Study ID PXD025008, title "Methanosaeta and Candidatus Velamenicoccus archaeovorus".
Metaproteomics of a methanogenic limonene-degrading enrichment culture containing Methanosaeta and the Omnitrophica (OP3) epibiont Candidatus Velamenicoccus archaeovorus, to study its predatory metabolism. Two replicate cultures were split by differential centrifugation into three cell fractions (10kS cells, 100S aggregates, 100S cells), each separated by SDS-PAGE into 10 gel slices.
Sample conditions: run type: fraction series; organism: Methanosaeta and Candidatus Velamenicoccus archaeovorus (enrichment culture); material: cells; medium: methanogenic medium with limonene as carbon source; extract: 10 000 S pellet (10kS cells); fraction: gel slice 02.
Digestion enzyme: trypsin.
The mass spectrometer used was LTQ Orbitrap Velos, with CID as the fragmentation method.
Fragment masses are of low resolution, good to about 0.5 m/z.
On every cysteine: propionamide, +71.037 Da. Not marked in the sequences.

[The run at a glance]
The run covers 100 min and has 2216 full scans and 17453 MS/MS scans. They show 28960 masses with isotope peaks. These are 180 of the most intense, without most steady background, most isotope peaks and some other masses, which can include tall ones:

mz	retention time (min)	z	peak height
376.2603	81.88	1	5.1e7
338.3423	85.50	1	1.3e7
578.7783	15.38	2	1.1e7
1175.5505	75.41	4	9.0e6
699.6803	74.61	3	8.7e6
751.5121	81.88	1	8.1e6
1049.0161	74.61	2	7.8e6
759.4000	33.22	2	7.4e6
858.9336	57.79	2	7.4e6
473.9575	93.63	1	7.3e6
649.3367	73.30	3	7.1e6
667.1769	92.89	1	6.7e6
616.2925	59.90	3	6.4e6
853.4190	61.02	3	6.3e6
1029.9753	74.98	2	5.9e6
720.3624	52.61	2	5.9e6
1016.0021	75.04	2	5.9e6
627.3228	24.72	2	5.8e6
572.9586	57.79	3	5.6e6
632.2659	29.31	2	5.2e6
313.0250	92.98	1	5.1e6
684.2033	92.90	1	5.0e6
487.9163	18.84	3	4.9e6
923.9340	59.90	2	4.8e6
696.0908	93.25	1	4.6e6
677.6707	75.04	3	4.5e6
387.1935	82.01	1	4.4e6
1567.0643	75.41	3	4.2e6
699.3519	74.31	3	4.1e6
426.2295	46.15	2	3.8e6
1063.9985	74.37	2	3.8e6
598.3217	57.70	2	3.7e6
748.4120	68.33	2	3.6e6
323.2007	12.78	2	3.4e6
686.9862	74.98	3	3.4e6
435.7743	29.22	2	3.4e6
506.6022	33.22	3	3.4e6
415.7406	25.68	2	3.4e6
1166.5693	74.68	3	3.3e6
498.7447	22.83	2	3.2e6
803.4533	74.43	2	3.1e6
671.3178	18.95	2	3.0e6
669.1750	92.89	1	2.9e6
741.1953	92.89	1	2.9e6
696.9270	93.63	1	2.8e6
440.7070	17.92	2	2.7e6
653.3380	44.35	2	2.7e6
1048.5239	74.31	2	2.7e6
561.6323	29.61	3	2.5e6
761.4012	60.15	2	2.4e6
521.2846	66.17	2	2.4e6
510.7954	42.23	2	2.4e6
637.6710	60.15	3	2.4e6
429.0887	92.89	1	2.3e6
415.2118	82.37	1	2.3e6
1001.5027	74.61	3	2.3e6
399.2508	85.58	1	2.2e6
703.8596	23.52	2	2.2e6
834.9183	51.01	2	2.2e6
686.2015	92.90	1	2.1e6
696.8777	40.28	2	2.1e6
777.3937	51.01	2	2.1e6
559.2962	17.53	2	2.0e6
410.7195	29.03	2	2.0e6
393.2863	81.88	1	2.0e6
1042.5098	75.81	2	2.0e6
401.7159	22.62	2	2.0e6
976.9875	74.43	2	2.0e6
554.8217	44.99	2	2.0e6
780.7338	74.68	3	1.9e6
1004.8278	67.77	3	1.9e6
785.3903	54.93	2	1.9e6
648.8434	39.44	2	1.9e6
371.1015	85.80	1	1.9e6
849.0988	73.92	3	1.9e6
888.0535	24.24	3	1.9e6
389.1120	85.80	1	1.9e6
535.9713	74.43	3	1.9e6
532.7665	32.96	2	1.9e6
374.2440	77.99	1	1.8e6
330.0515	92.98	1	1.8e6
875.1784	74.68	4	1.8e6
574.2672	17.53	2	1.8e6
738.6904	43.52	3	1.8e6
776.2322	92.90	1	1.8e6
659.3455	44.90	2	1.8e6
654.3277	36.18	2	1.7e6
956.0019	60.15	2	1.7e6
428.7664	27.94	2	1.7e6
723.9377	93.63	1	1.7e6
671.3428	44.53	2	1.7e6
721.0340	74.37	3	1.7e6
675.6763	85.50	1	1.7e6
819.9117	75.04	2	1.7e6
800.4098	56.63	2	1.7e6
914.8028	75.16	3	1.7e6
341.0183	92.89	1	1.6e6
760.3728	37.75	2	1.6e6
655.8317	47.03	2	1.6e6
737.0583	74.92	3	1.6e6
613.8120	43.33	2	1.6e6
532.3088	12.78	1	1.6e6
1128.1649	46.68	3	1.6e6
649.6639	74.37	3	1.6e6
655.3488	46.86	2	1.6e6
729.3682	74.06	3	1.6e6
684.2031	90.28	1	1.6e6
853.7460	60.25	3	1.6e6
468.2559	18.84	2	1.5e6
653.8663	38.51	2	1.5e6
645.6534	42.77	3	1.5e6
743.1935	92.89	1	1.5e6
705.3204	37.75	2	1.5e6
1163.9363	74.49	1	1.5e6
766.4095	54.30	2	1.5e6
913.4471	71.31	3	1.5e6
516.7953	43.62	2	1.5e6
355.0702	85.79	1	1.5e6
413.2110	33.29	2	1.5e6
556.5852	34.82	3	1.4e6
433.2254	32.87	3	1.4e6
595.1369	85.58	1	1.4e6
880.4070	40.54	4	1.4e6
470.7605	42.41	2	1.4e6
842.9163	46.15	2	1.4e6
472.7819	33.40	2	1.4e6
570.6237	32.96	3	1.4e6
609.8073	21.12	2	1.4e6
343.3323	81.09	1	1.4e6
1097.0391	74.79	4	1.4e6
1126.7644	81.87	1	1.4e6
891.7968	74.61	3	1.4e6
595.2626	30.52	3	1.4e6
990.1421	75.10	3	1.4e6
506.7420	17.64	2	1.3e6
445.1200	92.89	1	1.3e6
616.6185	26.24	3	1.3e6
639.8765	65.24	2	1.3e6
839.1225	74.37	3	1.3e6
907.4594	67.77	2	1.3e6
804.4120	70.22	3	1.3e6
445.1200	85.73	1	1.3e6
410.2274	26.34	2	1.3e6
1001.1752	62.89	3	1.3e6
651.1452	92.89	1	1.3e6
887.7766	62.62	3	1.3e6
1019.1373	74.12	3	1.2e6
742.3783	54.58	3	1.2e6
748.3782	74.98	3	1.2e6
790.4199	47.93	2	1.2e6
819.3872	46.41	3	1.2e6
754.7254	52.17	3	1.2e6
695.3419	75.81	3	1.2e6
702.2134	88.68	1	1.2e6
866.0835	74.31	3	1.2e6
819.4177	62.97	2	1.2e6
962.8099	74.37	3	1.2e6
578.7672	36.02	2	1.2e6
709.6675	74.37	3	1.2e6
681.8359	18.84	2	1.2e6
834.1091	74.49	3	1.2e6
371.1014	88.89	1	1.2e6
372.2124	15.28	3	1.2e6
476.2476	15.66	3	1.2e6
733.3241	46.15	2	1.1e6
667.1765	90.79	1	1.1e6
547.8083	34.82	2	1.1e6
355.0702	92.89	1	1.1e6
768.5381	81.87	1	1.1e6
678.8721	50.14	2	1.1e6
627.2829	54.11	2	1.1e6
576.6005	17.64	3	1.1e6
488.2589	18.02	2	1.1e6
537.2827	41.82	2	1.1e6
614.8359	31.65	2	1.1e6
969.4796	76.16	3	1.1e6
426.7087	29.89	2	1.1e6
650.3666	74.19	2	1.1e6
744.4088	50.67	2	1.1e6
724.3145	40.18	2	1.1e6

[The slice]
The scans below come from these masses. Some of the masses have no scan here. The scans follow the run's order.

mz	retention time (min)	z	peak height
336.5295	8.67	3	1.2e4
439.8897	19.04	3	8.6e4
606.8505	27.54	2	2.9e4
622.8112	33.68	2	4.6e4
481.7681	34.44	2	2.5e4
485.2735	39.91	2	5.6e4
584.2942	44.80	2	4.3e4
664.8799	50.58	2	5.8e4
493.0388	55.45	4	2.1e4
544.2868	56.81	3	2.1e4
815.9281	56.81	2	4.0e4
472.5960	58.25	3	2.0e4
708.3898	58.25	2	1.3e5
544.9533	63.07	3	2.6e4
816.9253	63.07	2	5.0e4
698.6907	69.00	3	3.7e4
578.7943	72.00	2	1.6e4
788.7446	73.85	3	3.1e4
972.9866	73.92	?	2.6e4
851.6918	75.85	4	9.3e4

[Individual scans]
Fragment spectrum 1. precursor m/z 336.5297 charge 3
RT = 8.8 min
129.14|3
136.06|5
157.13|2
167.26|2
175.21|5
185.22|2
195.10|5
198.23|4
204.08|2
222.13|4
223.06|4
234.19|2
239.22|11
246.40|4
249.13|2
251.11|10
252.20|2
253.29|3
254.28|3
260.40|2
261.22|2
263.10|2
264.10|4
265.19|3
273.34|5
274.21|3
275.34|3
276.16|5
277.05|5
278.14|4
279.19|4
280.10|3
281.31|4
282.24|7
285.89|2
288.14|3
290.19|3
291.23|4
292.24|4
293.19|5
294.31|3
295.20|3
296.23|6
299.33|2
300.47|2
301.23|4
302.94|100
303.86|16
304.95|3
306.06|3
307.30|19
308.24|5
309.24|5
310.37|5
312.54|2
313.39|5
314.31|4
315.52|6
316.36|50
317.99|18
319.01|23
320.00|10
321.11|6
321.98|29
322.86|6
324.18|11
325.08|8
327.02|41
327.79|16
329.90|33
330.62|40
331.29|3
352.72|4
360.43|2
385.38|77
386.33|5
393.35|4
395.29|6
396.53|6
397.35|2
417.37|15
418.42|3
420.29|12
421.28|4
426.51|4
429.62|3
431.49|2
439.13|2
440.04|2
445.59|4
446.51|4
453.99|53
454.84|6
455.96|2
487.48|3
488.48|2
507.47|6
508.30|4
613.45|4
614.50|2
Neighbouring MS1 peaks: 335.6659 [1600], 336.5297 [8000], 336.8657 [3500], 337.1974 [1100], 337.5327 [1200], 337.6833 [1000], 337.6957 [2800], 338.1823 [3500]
Matches:
* THRPVIER | 0.99
What each peak is: y7^3+ 302.94; y6^2+ 385.38; y7^2+ 453.99; p-18^3+ 330.62; y5^2+ 307.30; y3 or b7^2+ 417.37; b2 239.22; b3 395.29; y1 175.21; y5 613.45

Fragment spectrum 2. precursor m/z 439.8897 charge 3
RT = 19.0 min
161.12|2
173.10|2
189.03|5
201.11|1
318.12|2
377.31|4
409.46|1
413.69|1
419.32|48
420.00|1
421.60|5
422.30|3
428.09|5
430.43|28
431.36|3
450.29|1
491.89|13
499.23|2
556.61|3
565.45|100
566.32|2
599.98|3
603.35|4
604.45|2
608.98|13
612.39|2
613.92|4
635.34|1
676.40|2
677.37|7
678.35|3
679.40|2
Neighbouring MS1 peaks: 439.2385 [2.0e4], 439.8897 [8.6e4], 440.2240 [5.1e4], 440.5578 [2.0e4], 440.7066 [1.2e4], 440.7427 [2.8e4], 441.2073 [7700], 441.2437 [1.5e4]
Matches:
* TSFGQNALQHSK | 0.99
What each peak is: y10^2+ 565.45; y9^2+ 491.89; y11^2+ 608.98; b2 189.03; y10^3+ 377.31; a2 161.12

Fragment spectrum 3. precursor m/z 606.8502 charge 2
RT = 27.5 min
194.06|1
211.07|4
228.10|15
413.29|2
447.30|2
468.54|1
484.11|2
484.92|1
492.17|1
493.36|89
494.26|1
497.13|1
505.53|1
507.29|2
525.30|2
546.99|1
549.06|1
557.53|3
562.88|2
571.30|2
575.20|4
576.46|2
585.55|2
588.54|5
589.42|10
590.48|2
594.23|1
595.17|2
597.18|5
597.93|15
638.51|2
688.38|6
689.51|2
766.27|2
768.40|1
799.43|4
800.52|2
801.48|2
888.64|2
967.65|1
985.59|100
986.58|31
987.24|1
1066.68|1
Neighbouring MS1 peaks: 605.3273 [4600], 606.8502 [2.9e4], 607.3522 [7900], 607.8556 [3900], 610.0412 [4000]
Matches:
* VQPSILQTQAK | 0.99
What each peak is: y9 985.59; y9^2+ 493.36; y9 iso1 986.58; b2 228.10; p-18^2+ 597.93; y6 688.38; y5 575.20; b2-17 211.07; y10^2+ 557.53; b5-18 507.29; y6 iso1 689.51; b6 638.51; b5 525.30; y4 447.30

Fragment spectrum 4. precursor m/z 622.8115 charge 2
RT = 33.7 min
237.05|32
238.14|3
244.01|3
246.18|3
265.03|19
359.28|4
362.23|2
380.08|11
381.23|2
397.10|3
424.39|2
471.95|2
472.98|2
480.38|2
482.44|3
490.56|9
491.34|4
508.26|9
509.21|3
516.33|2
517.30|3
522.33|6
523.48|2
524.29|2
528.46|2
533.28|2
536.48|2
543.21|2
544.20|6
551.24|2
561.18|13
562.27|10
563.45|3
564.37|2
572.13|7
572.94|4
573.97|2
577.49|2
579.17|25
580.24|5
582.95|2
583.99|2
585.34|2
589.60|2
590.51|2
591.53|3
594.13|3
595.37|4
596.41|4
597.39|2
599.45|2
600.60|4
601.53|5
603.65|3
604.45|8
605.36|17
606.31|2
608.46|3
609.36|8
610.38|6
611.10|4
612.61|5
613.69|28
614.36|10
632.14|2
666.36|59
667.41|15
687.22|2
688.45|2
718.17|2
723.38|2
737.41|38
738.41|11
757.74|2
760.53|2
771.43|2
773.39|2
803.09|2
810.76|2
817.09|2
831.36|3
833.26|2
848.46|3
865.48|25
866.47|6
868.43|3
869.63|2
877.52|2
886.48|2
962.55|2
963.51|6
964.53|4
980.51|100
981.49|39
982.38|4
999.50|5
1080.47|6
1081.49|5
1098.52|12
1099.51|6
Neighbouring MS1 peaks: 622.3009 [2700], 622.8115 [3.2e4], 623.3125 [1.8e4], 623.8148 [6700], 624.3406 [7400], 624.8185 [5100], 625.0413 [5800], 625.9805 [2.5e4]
Matches:
* TYDQAGSYLVK | 0.99
What each peak is: y9 980.51; y6 666.36; y9 iso1 981.49; y7 737.41; a2 237.05; p-18^2+ 613.69; y8 865.48; b5 579.17; b2 265.03; y6 iso1 667.41; b5-18 561.18; b10 1098.52; y7 iso1 738.41; b3 380.08; b4 508.26; y5 609.36; y8 iso1 866.47; y9-17 963.51; y4 522.33; b10 iso1 1099.51; b10-18 1080.47; b9 999.50; b5 iso1 580.24; y9-17 iso1 964.53; y3 359.28; y2 246.18; b8-18 868.43; y8-17 848.46; b4 iso1 509.21; b7 723.38; a5 551.24; b3 iso1 381.23; b8-18 iso1 869.63; y4 iso1 523.48

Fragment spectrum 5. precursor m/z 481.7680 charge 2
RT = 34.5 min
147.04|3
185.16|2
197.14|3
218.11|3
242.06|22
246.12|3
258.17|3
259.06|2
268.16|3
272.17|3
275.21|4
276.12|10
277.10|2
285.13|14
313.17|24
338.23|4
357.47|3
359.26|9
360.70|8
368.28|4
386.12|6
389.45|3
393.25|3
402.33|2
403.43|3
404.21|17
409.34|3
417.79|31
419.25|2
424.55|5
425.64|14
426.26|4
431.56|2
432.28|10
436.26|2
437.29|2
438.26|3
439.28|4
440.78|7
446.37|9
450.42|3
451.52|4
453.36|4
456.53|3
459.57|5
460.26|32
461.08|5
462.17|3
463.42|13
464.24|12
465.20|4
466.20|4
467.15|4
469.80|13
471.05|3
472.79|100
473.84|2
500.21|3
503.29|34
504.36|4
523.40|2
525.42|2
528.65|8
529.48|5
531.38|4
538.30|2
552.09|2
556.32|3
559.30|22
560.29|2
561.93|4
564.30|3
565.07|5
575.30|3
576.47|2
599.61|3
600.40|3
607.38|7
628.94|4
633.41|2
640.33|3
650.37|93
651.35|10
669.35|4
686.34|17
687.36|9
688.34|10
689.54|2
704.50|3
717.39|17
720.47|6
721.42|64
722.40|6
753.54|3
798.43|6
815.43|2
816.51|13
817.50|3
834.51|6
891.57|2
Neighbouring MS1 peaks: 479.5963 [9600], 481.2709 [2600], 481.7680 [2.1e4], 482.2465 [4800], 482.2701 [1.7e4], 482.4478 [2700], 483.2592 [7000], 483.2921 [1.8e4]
Matches:
* AGLAFVEQK | 0.99
What each peak is: p-18^2+ 472.79; y5 650.37; y6 721.42; y4 503.29; b5 460.26; y7^2+ 417.79; b4 313.17; b3 242.06; b6 559.30; y3 404.21; b8 or y7-18 816.51; b7 688.34; a5 432.28; y5 iso1 651.35; y8^2+ 446.37; b8-18 798.43; y6 iso1 722.40; y7 834.51; b5 iso1 461.08; y2 275.21; y4 iso1 504.36; y2-17 258.17; y1 147.04; y8 891.57; b7 iso1 689.54; b6 iso1 560.29

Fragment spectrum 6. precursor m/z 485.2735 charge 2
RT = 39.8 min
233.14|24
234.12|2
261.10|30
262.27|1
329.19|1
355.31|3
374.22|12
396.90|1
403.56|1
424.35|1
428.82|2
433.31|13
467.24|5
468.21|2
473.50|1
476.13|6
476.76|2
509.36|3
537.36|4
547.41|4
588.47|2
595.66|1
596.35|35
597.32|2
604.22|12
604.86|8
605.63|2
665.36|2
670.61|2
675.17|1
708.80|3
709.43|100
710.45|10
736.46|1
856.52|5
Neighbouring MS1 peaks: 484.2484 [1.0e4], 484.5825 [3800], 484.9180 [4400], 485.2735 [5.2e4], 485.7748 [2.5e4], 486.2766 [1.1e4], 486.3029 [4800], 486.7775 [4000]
Matches:
* LFLYGAASK | 0.99
What each peak is: y7 709.43; y6 596.35; b2 261.10; a2 233.14; y5 433.31; b3 374.22; y7 iso1 710.45; y8 856.52; b4 537.36; a4 509.36; y7^2+ 355.31; y6 iso1 597.32; y8^2+ 428.82; b6 665.36; b7 736.46

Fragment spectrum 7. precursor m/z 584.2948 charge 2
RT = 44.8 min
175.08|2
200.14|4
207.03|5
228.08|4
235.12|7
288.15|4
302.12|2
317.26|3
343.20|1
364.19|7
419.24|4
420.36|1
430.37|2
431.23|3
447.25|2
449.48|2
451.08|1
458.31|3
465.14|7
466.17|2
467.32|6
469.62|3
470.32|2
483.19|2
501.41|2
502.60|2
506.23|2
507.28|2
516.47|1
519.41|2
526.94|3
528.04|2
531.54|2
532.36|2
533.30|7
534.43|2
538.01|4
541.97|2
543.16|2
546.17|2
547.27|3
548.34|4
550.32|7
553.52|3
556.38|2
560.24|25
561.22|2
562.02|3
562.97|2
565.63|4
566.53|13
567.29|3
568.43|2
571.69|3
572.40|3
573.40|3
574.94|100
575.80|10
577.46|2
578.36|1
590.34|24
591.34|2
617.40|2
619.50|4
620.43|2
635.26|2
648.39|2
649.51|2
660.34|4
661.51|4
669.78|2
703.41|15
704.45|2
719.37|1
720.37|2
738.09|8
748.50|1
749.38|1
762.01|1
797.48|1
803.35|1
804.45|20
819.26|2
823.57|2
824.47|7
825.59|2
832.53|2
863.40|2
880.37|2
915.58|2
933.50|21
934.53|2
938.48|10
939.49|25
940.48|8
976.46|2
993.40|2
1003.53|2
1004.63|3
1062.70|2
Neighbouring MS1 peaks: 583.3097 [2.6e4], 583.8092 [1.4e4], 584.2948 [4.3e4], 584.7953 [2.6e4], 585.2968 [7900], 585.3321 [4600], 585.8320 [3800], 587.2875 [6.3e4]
Matches:
* YAETLGNMLR | 0.99
What each peak is: p-18^2+ 574.94; b5-18 560.24; y5 590.34; y8 933.50; y7 804.45; y6 703.41; a5 550.32; b4 465.14; y4 533.30; b2 235.12; b3 364.19; a2 207.03; y3 419.24; y2 288.15; b6 635.26; b4-18 447.25; b9 993.40; b4 iso1 466.17; y5 iso1 591.34; b8 880.37; y6 iso1 704.45; y4 iso1 534.43; y8 iso1 934.53; b5-18 iso1 561.22; y3 iso1 420.36

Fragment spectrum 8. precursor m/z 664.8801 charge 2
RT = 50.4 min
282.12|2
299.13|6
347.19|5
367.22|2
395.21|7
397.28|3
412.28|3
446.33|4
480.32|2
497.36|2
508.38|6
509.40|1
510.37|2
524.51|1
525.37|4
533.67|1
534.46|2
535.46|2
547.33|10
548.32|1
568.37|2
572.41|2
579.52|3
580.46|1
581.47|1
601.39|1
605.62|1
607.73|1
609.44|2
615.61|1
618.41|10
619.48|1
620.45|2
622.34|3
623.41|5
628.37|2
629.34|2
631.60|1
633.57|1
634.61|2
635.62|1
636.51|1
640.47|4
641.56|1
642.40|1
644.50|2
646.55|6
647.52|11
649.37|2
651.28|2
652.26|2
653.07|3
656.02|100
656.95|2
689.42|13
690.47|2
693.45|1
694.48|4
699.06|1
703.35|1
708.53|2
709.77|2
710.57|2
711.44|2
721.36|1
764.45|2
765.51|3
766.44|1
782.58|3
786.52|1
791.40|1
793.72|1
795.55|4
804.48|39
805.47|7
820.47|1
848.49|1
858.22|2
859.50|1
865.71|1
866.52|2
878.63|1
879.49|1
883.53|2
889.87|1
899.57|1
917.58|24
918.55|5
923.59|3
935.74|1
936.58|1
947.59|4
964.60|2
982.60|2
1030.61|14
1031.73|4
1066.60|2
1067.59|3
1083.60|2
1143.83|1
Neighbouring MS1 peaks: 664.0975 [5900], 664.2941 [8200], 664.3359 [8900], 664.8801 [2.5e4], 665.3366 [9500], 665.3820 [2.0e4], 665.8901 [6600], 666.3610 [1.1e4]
Matches:
* QGLLLDAATVTAR | 0.99
What each peak is: p-18^2+ 656.02; y8 804.48; y9 917.58; y10 1030.61; y7 689.42; y5 547.33; y6 618.41; y8 iso1 805.47; b4-17 395.21; b5-17 508.38; b3 299.13; y3 347.19; y9 iso1 918.55; b6-17 623.41; b5 525.37; y4 446.33; b6 640.47; y10 iso1 1031.73; b7-17 694.48; b6-18 622.34; b4 412.28; b8-17 765.51; b8 782.58; b7 711.44; b11-17 1066.60; b10-18 964.60; b8-18 764.45; y7 iso1 690.47; b9 883.53; y6 iso1 619.48; b6 iso1 641.56; b5-17 iso1 509.40; b8-17 iso1 766.44; y5 iso1 548.32

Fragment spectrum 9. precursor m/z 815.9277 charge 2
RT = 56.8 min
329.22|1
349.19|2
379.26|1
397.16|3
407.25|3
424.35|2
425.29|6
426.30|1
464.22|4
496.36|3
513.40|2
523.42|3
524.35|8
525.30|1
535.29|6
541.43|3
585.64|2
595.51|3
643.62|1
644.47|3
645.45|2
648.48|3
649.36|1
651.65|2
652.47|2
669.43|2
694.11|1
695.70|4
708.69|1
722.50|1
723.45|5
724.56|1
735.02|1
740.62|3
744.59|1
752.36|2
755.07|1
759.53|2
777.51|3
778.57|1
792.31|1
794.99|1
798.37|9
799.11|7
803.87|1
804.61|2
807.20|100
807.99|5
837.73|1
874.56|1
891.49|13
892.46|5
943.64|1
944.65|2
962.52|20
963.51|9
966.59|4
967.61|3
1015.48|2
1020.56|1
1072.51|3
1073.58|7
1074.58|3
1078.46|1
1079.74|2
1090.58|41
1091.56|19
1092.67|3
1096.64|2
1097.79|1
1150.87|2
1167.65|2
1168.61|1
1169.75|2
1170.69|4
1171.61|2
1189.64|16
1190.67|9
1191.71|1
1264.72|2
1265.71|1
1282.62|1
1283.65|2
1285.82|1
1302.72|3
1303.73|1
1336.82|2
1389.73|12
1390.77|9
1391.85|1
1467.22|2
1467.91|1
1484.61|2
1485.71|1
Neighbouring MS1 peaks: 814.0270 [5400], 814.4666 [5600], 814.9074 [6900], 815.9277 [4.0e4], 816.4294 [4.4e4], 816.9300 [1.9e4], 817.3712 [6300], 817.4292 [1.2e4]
Matches:
* QISLVQANEIADAMK | 0.99
What each peak is: p-18^2+ 807.20; y10 1090.58; y9 962.52; y10 iso1 1091.56; y11 1189.64; y8 891.49; y13 1389.73; y13 iso1 1390.77; y9 iso1 963.51; y11 iso1 1190.67; b5-17 524.35; y10-17 1073.58; b4-17 425.29; y5 535.29; y8 iso1 892.46; b7-17 723.45; b9-17 966.59; y4 464.22; y6 648.48; y10-18 1072.51; y7 777.51; b5-18 523.42; y12 1302.72; b5 541.43; b7 740.62; y11^2+ 595.51; y10-17 iso1 1074.58; b9-17 iso1 967.61; b10-17 1079.74; b6 669.43; b10 1096.64; b13-17 1336.82; b11 1167.65; b4-18 424.35; y3 349.19; b4-17 iso1 426.30; b10 iso1 1097.79; b5-17 iso1 525.30; b7-17 iso1 724.56; y6 iso1 649.36; y7 iso1 778.57; b11 iso1 1168.61; y12 iso1 1303.73

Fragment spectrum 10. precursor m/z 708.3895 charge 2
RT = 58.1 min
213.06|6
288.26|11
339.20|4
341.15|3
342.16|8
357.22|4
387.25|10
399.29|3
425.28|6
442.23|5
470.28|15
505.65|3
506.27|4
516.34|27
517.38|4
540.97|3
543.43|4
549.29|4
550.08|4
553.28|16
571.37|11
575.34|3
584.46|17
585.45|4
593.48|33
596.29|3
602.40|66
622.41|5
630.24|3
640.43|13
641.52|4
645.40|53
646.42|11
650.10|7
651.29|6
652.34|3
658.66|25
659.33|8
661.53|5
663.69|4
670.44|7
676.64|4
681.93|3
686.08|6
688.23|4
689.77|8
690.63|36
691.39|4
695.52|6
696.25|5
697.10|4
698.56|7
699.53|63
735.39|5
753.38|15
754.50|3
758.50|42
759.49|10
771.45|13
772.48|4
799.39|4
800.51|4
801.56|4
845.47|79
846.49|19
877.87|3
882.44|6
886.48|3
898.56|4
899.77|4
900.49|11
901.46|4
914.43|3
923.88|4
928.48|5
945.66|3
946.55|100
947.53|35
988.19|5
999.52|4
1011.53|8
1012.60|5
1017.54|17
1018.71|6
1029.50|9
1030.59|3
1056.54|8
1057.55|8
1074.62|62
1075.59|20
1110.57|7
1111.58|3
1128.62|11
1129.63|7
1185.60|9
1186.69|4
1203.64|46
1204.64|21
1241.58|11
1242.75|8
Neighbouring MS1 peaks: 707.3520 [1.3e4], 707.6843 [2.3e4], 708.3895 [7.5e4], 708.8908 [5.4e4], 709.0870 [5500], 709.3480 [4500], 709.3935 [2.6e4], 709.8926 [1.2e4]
Matches:
* VLEGATSLEEVLR | 0.99
What each peak is: y8 946.55; y7 845.47; y11^2+ 602.40; p-18^2+ 699.53; y10 1074.62; y5 645.40; y11 1203.64; y6 758.50; y8 iso1 947.53; y11-18^2+ 593.48; y4 516.34; y11 iso1 1204.64; y10 iso1 1075.59; y7 iso1 846.49; y9 1017.54; b6-18 553.28; b8-18 753.38; b5 470.28; b7-18 640.43; b8 771.45; b12 1241.58; b11 1128.62; b9 900.49; b6 571.37; y2 288.26; y5 iso1 646.42; y6 iso1 759.49; y3 387.25; y11-18 1185.60; b10 1029.50; y10-18 1056.54; b12 iso1 1242.75; b10-18 1011.53; b3 342.16; b11-18 1110.57; b11 iso1 1129.63; b9-18 882.44; y9 iso1 1018.71; a5 442.23; y8-18 928.48; b10-18 iso1 1012.60; b9 iso1 901.46; y4 iso1 517.38; b7-18 iso1 641.52; y9-18 999.52; b8 iso1 772.48; b10 iso1 1030.59; b8-18 iso1 754.50; b11-18 iso1 1111.58; b4 399.29

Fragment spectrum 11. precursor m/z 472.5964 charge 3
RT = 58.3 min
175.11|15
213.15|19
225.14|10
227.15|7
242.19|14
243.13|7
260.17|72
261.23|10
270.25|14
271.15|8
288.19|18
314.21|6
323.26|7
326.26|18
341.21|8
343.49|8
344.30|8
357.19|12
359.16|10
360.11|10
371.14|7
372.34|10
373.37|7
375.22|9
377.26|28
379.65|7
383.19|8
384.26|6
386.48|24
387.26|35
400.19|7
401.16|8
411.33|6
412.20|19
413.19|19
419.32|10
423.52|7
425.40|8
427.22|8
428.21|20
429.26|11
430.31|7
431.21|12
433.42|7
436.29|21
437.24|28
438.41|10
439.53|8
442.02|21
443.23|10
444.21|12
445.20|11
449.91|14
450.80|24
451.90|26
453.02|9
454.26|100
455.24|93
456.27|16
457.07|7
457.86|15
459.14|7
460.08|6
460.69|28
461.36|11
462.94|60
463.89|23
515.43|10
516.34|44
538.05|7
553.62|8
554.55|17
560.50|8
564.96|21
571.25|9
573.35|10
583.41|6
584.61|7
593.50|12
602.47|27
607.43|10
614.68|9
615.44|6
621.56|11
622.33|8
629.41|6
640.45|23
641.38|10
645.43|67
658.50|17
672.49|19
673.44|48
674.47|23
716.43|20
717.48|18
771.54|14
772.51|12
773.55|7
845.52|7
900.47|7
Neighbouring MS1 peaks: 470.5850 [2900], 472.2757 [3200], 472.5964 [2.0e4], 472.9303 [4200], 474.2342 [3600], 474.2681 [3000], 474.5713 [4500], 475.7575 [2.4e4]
The same neutral mass as scan 10, in a different charge state and at about the same time. The peaks in common include scan 10's b8, b9, y2, y3, y4, y5, y7 and y11^2+.
Matches:
* VLEGATSLEEVLR | 0.99
What each peak is: y5 645.43; y4 516.34; y3 387.26; y11^2+ 602.47; b8^2+ 386.48; b9^2+ 450.80; b11^2+ 564.96; b2 213.15; y2 288.19; b7 658.50; y1 175.11; y2-18 270.25; b8 771.54; b12^2+ 621.56; b10^2+ 515.43; b6 571.25; y10^2+ 538.05; b9 900.47; y5^2+ 323.26; y6^2+ 379.65; y7^2+ 423.52; y7 845.52; a3 314.21

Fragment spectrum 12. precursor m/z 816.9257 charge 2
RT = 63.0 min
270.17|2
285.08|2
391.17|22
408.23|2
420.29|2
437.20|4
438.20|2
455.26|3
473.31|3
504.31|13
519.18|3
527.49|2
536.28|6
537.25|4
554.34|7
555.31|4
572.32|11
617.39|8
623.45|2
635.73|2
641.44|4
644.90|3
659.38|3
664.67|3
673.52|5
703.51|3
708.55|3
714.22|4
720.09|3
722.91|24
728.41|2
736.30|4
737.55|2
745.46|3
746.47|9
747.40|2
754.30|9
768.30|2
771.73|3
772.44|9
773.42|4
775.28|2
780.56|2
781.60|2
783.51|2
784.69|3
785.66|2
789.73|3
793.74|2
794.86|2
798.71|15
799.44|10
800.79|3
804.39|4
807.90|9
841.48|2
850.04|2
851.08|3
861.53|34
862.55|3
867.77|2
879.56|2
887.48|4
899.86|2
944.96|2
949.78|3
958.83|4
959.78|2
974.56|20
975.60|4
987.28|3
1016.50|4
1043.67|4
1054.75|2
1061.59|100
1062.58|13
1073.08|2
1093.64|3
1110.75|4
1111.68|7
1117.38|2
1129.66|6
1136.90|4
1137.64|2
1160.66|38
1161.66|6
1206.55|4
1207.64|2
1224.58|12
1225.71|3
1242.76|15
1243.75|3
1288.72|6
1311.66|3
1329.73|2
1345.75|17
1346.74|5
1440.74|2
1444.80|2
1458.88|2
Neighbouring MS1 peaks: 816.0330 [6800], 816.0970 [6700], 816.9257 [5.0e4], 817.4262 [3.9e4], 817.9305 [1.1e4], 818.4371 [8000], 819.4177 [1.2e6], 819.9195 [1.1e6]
Matches:
* STVGQVSLDELLSER | 0.99
What each peak is: y9 1061.59; y10 1160.66; y7 861.53; y13^2+ 722.91; y3 391.17; y8 974.56; y12 1345.75; b12 1242.76; y9 iso1 1062.58; y4 504.31; b12-18 1224.58; b6 572.32; y6 746.47; b8 772.44; p-18^2+ 807.90; b8-18 754.30; y5 617.39; b11-18 1111.68; b6-18 554.34; b11 1129.66; y10 iso1 1161.66; y11 1288.72; y12 iso1 1346.74; b10 1016.50; b9 887.48; y9-18 1043.67; y8 iso1 975.60; b7-18 641.44; y11^2+ 644.90; b5-18 455.26; b12 iso1 1243.75; y7 iso1 862.55; b7 659.38; b5 473.31; b13-18 1311.66; b13 1329.73; y6 iso1 747.40; y6-18 728.41; b14-18 1440.74; b14 1458.88; b3-18 270.17

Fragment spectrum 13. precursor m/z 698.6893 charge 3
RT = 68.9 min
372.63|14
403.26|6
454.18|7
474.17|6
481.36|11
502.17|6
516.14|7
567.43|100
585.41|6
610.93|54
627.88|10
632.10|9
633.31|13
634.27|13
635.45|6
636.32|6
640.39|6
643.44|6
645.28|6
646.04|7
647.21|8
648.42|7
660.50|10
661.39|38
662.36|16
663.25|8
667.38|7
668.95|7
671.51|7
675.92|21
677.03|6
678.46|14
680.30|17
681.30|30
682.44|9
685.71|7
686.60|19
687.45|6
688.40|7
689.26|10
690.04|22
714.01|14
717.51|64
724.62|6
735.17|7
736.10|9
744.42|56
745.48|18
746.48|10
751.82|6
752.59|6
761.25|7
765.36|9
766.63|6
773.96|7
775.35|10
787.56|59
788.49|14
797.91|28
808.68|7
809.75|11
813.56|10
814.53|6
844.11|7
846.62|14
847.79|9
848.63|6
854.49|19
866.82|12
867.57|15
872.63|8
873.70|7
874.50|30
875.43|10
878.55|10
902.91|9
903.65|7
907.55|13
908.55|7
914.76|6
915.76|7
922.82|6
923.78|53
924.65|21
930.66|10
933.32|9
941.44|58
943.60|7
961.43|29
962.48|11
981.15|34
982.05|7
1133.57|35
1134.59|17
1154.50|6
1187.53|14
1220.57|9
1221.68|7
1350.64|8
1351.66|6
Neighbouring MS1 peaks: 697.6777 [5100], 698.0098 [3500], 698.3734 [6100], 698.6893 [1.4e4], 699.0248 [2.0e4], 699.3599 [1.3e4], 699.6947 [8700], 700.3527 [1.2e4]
Matches:
* YALEAINVSPEYPMLIDR | 0.99
What each peak is: y9^2+ 567.43; y12^2+ 717.51; y6 744.42; y10^2+ 610.93; b6 661.39; y9 1133.57; b8 874.50; b9 961.43; b12^2+ 675.92; y6 iso1 745.48; y9 iso1 1134.59; b6 iso1 662.36; b15^2+ 846.62; b11 1187.53; y7 907.55; b9 iso1 962.48; y14^2+ 809.75; b9^2+ 481.36; b7 775.35; b8 iso1 875.43; y11^2+ 660.50; y16^2+ 930.66; y10 1220.57; b16^2+ 902.91; b12 1350.64; y7 iso1 908.55; y13^2+ 773.96; y10 iso1 1221.68; y3 403.26; b12 iso1 1351.66; b6-18 643.44

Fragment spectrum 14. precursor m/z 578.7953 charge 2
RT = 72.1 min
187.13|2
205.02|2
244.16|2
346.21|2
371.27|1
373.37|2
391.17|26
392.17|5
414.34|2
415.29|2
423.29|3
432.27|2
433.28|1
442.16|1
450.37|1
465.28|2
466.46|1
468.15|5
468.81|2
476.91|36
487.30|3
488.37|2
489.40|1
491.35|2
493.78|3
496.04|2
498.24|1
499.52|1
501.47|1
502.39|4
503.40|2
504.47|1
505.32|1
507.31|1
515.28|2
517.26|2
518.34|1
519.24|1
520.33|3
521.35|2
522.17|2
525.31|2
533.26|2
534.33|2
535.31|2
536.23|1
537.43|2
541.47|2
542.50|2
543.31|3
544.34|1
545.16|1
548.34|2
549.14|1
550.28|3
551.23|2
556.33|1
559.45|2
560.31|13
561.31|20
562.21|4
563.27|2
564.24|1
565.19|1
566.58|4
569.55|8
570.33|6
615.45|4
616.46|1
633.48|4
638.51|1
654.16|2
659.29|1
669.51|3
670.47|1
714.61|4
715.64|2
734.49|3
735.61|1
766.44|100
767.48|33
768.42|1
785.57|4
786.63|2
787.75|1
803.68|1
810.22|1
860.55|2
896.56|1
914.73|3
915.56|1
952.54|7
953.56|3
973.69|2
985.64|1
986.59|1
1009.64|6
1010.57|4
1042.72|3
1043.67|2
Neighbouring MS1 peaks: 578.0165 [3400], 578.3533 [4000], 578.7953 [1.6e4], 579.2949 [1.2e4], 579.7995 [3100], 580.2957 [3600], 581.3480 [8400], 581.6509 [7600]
Matches:
* FGWPVFFEK | 0.99
What each peak is: y6 766.44; y7^2+ 476.91; y6 iso1 767.48; b3 391.17; y7 952.54; y8 1009.64; b3 iso1 392.17; b8 1010.57; y5 669.51; y7 iso1 953.56; y3 423.29; b6 734.49; b2-18 187.13; y5 iso1 670.47; b6 iso1 735.61

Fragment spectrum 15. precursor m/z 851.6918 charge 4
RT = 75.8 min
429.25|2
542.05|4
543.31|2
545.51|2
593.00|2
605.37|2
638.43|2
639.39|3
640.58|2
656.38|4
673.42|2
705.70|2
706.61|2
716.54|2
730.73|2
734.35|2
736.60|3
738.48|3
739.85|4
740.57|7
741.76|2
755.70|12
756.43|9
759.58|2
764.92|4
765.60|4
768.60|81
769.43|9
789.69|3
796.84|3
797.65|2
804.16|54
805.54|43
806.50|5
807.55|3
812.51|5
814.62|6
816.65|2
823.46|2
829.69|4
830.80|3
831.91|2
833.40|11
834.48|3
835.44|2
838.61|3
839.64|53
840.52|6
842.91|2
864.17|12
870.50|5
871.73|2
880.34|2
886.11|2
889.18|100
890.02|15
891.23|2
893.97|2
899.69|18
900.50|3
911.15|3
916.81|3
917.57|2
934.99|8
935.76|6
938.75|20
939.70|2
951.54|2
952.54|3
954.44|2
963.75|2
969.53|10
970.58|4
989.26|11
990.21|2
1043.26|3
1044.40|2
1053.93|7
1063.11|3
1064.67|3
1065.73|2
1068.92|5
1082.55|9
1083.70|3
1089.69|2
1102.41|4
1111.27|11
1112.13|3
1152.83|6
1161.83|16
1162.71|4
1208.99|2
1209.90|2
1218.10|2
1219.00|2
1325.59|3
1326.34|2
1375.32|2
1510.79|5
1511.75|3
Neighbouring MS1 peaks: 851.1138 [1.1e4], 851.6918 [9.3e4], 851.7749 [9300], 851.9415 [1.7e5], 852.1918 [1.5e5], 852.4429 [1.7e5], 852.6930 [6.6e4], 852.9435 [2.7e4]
Matches:
* VTLDNIVDVITDETVVAAGEM[Oxidation]ITAEKAEALEK | 0.99
What each peak is: y17^2+ 889.18; y14^2+ 768.60; y15^2+ 804.16; y16^2+ 839.64; y18^2+ 938.75; b17^2+ 899.69; y22^2+ 1161.83; b16^2+ 864.17; y21^2+ 1111.27; y19^2+ 989.26; b9 969.53; b10 1082.55; b14-18 1510.79; b8 870.50; b6 656.38; b9-17 952.54; b10-18 1064.67; b10 iso1 1083.70; b9-18 951.54; y23^2+ 1218.10; b4 429.25; b10-18 iso1 1065.73

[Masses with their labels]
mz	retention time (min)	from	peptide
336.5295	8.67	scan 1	THRPVIER
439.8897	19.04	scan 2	TSFGQNALQHSK
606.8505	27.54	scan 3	VQPSILQTQAK
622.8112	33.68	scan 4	TYDQAGSYLVK
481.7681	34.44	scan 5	AGLAFVEQK
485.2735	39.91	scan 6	LFLYGAASK
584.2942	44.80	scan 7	YAETLGNMLR
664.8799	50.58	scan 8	QGLLLDAATVTAR
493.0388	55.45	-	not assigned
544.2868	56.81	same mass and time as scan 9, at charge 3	QISLVQANEIADAMK
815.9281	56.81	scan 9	QISLVQANEIADAMK
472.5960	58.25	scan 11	VLEGATSLEEVLR
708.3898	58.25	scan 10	VLEGATSLEEVLR
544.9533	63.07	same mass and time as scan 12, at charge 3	STVGQVSLDELLSER
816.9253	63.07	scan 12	STVGQVSLDELLSER
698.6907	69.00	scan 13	YALEAINVSPEYPMLIDR
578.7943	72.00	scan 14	FGWPVFFEK
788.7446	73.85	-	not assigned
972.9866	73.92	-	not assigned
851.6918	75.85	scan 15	VTLDNIVDVITDETVVAAGEM[Oxidation]ITAEKAEALEK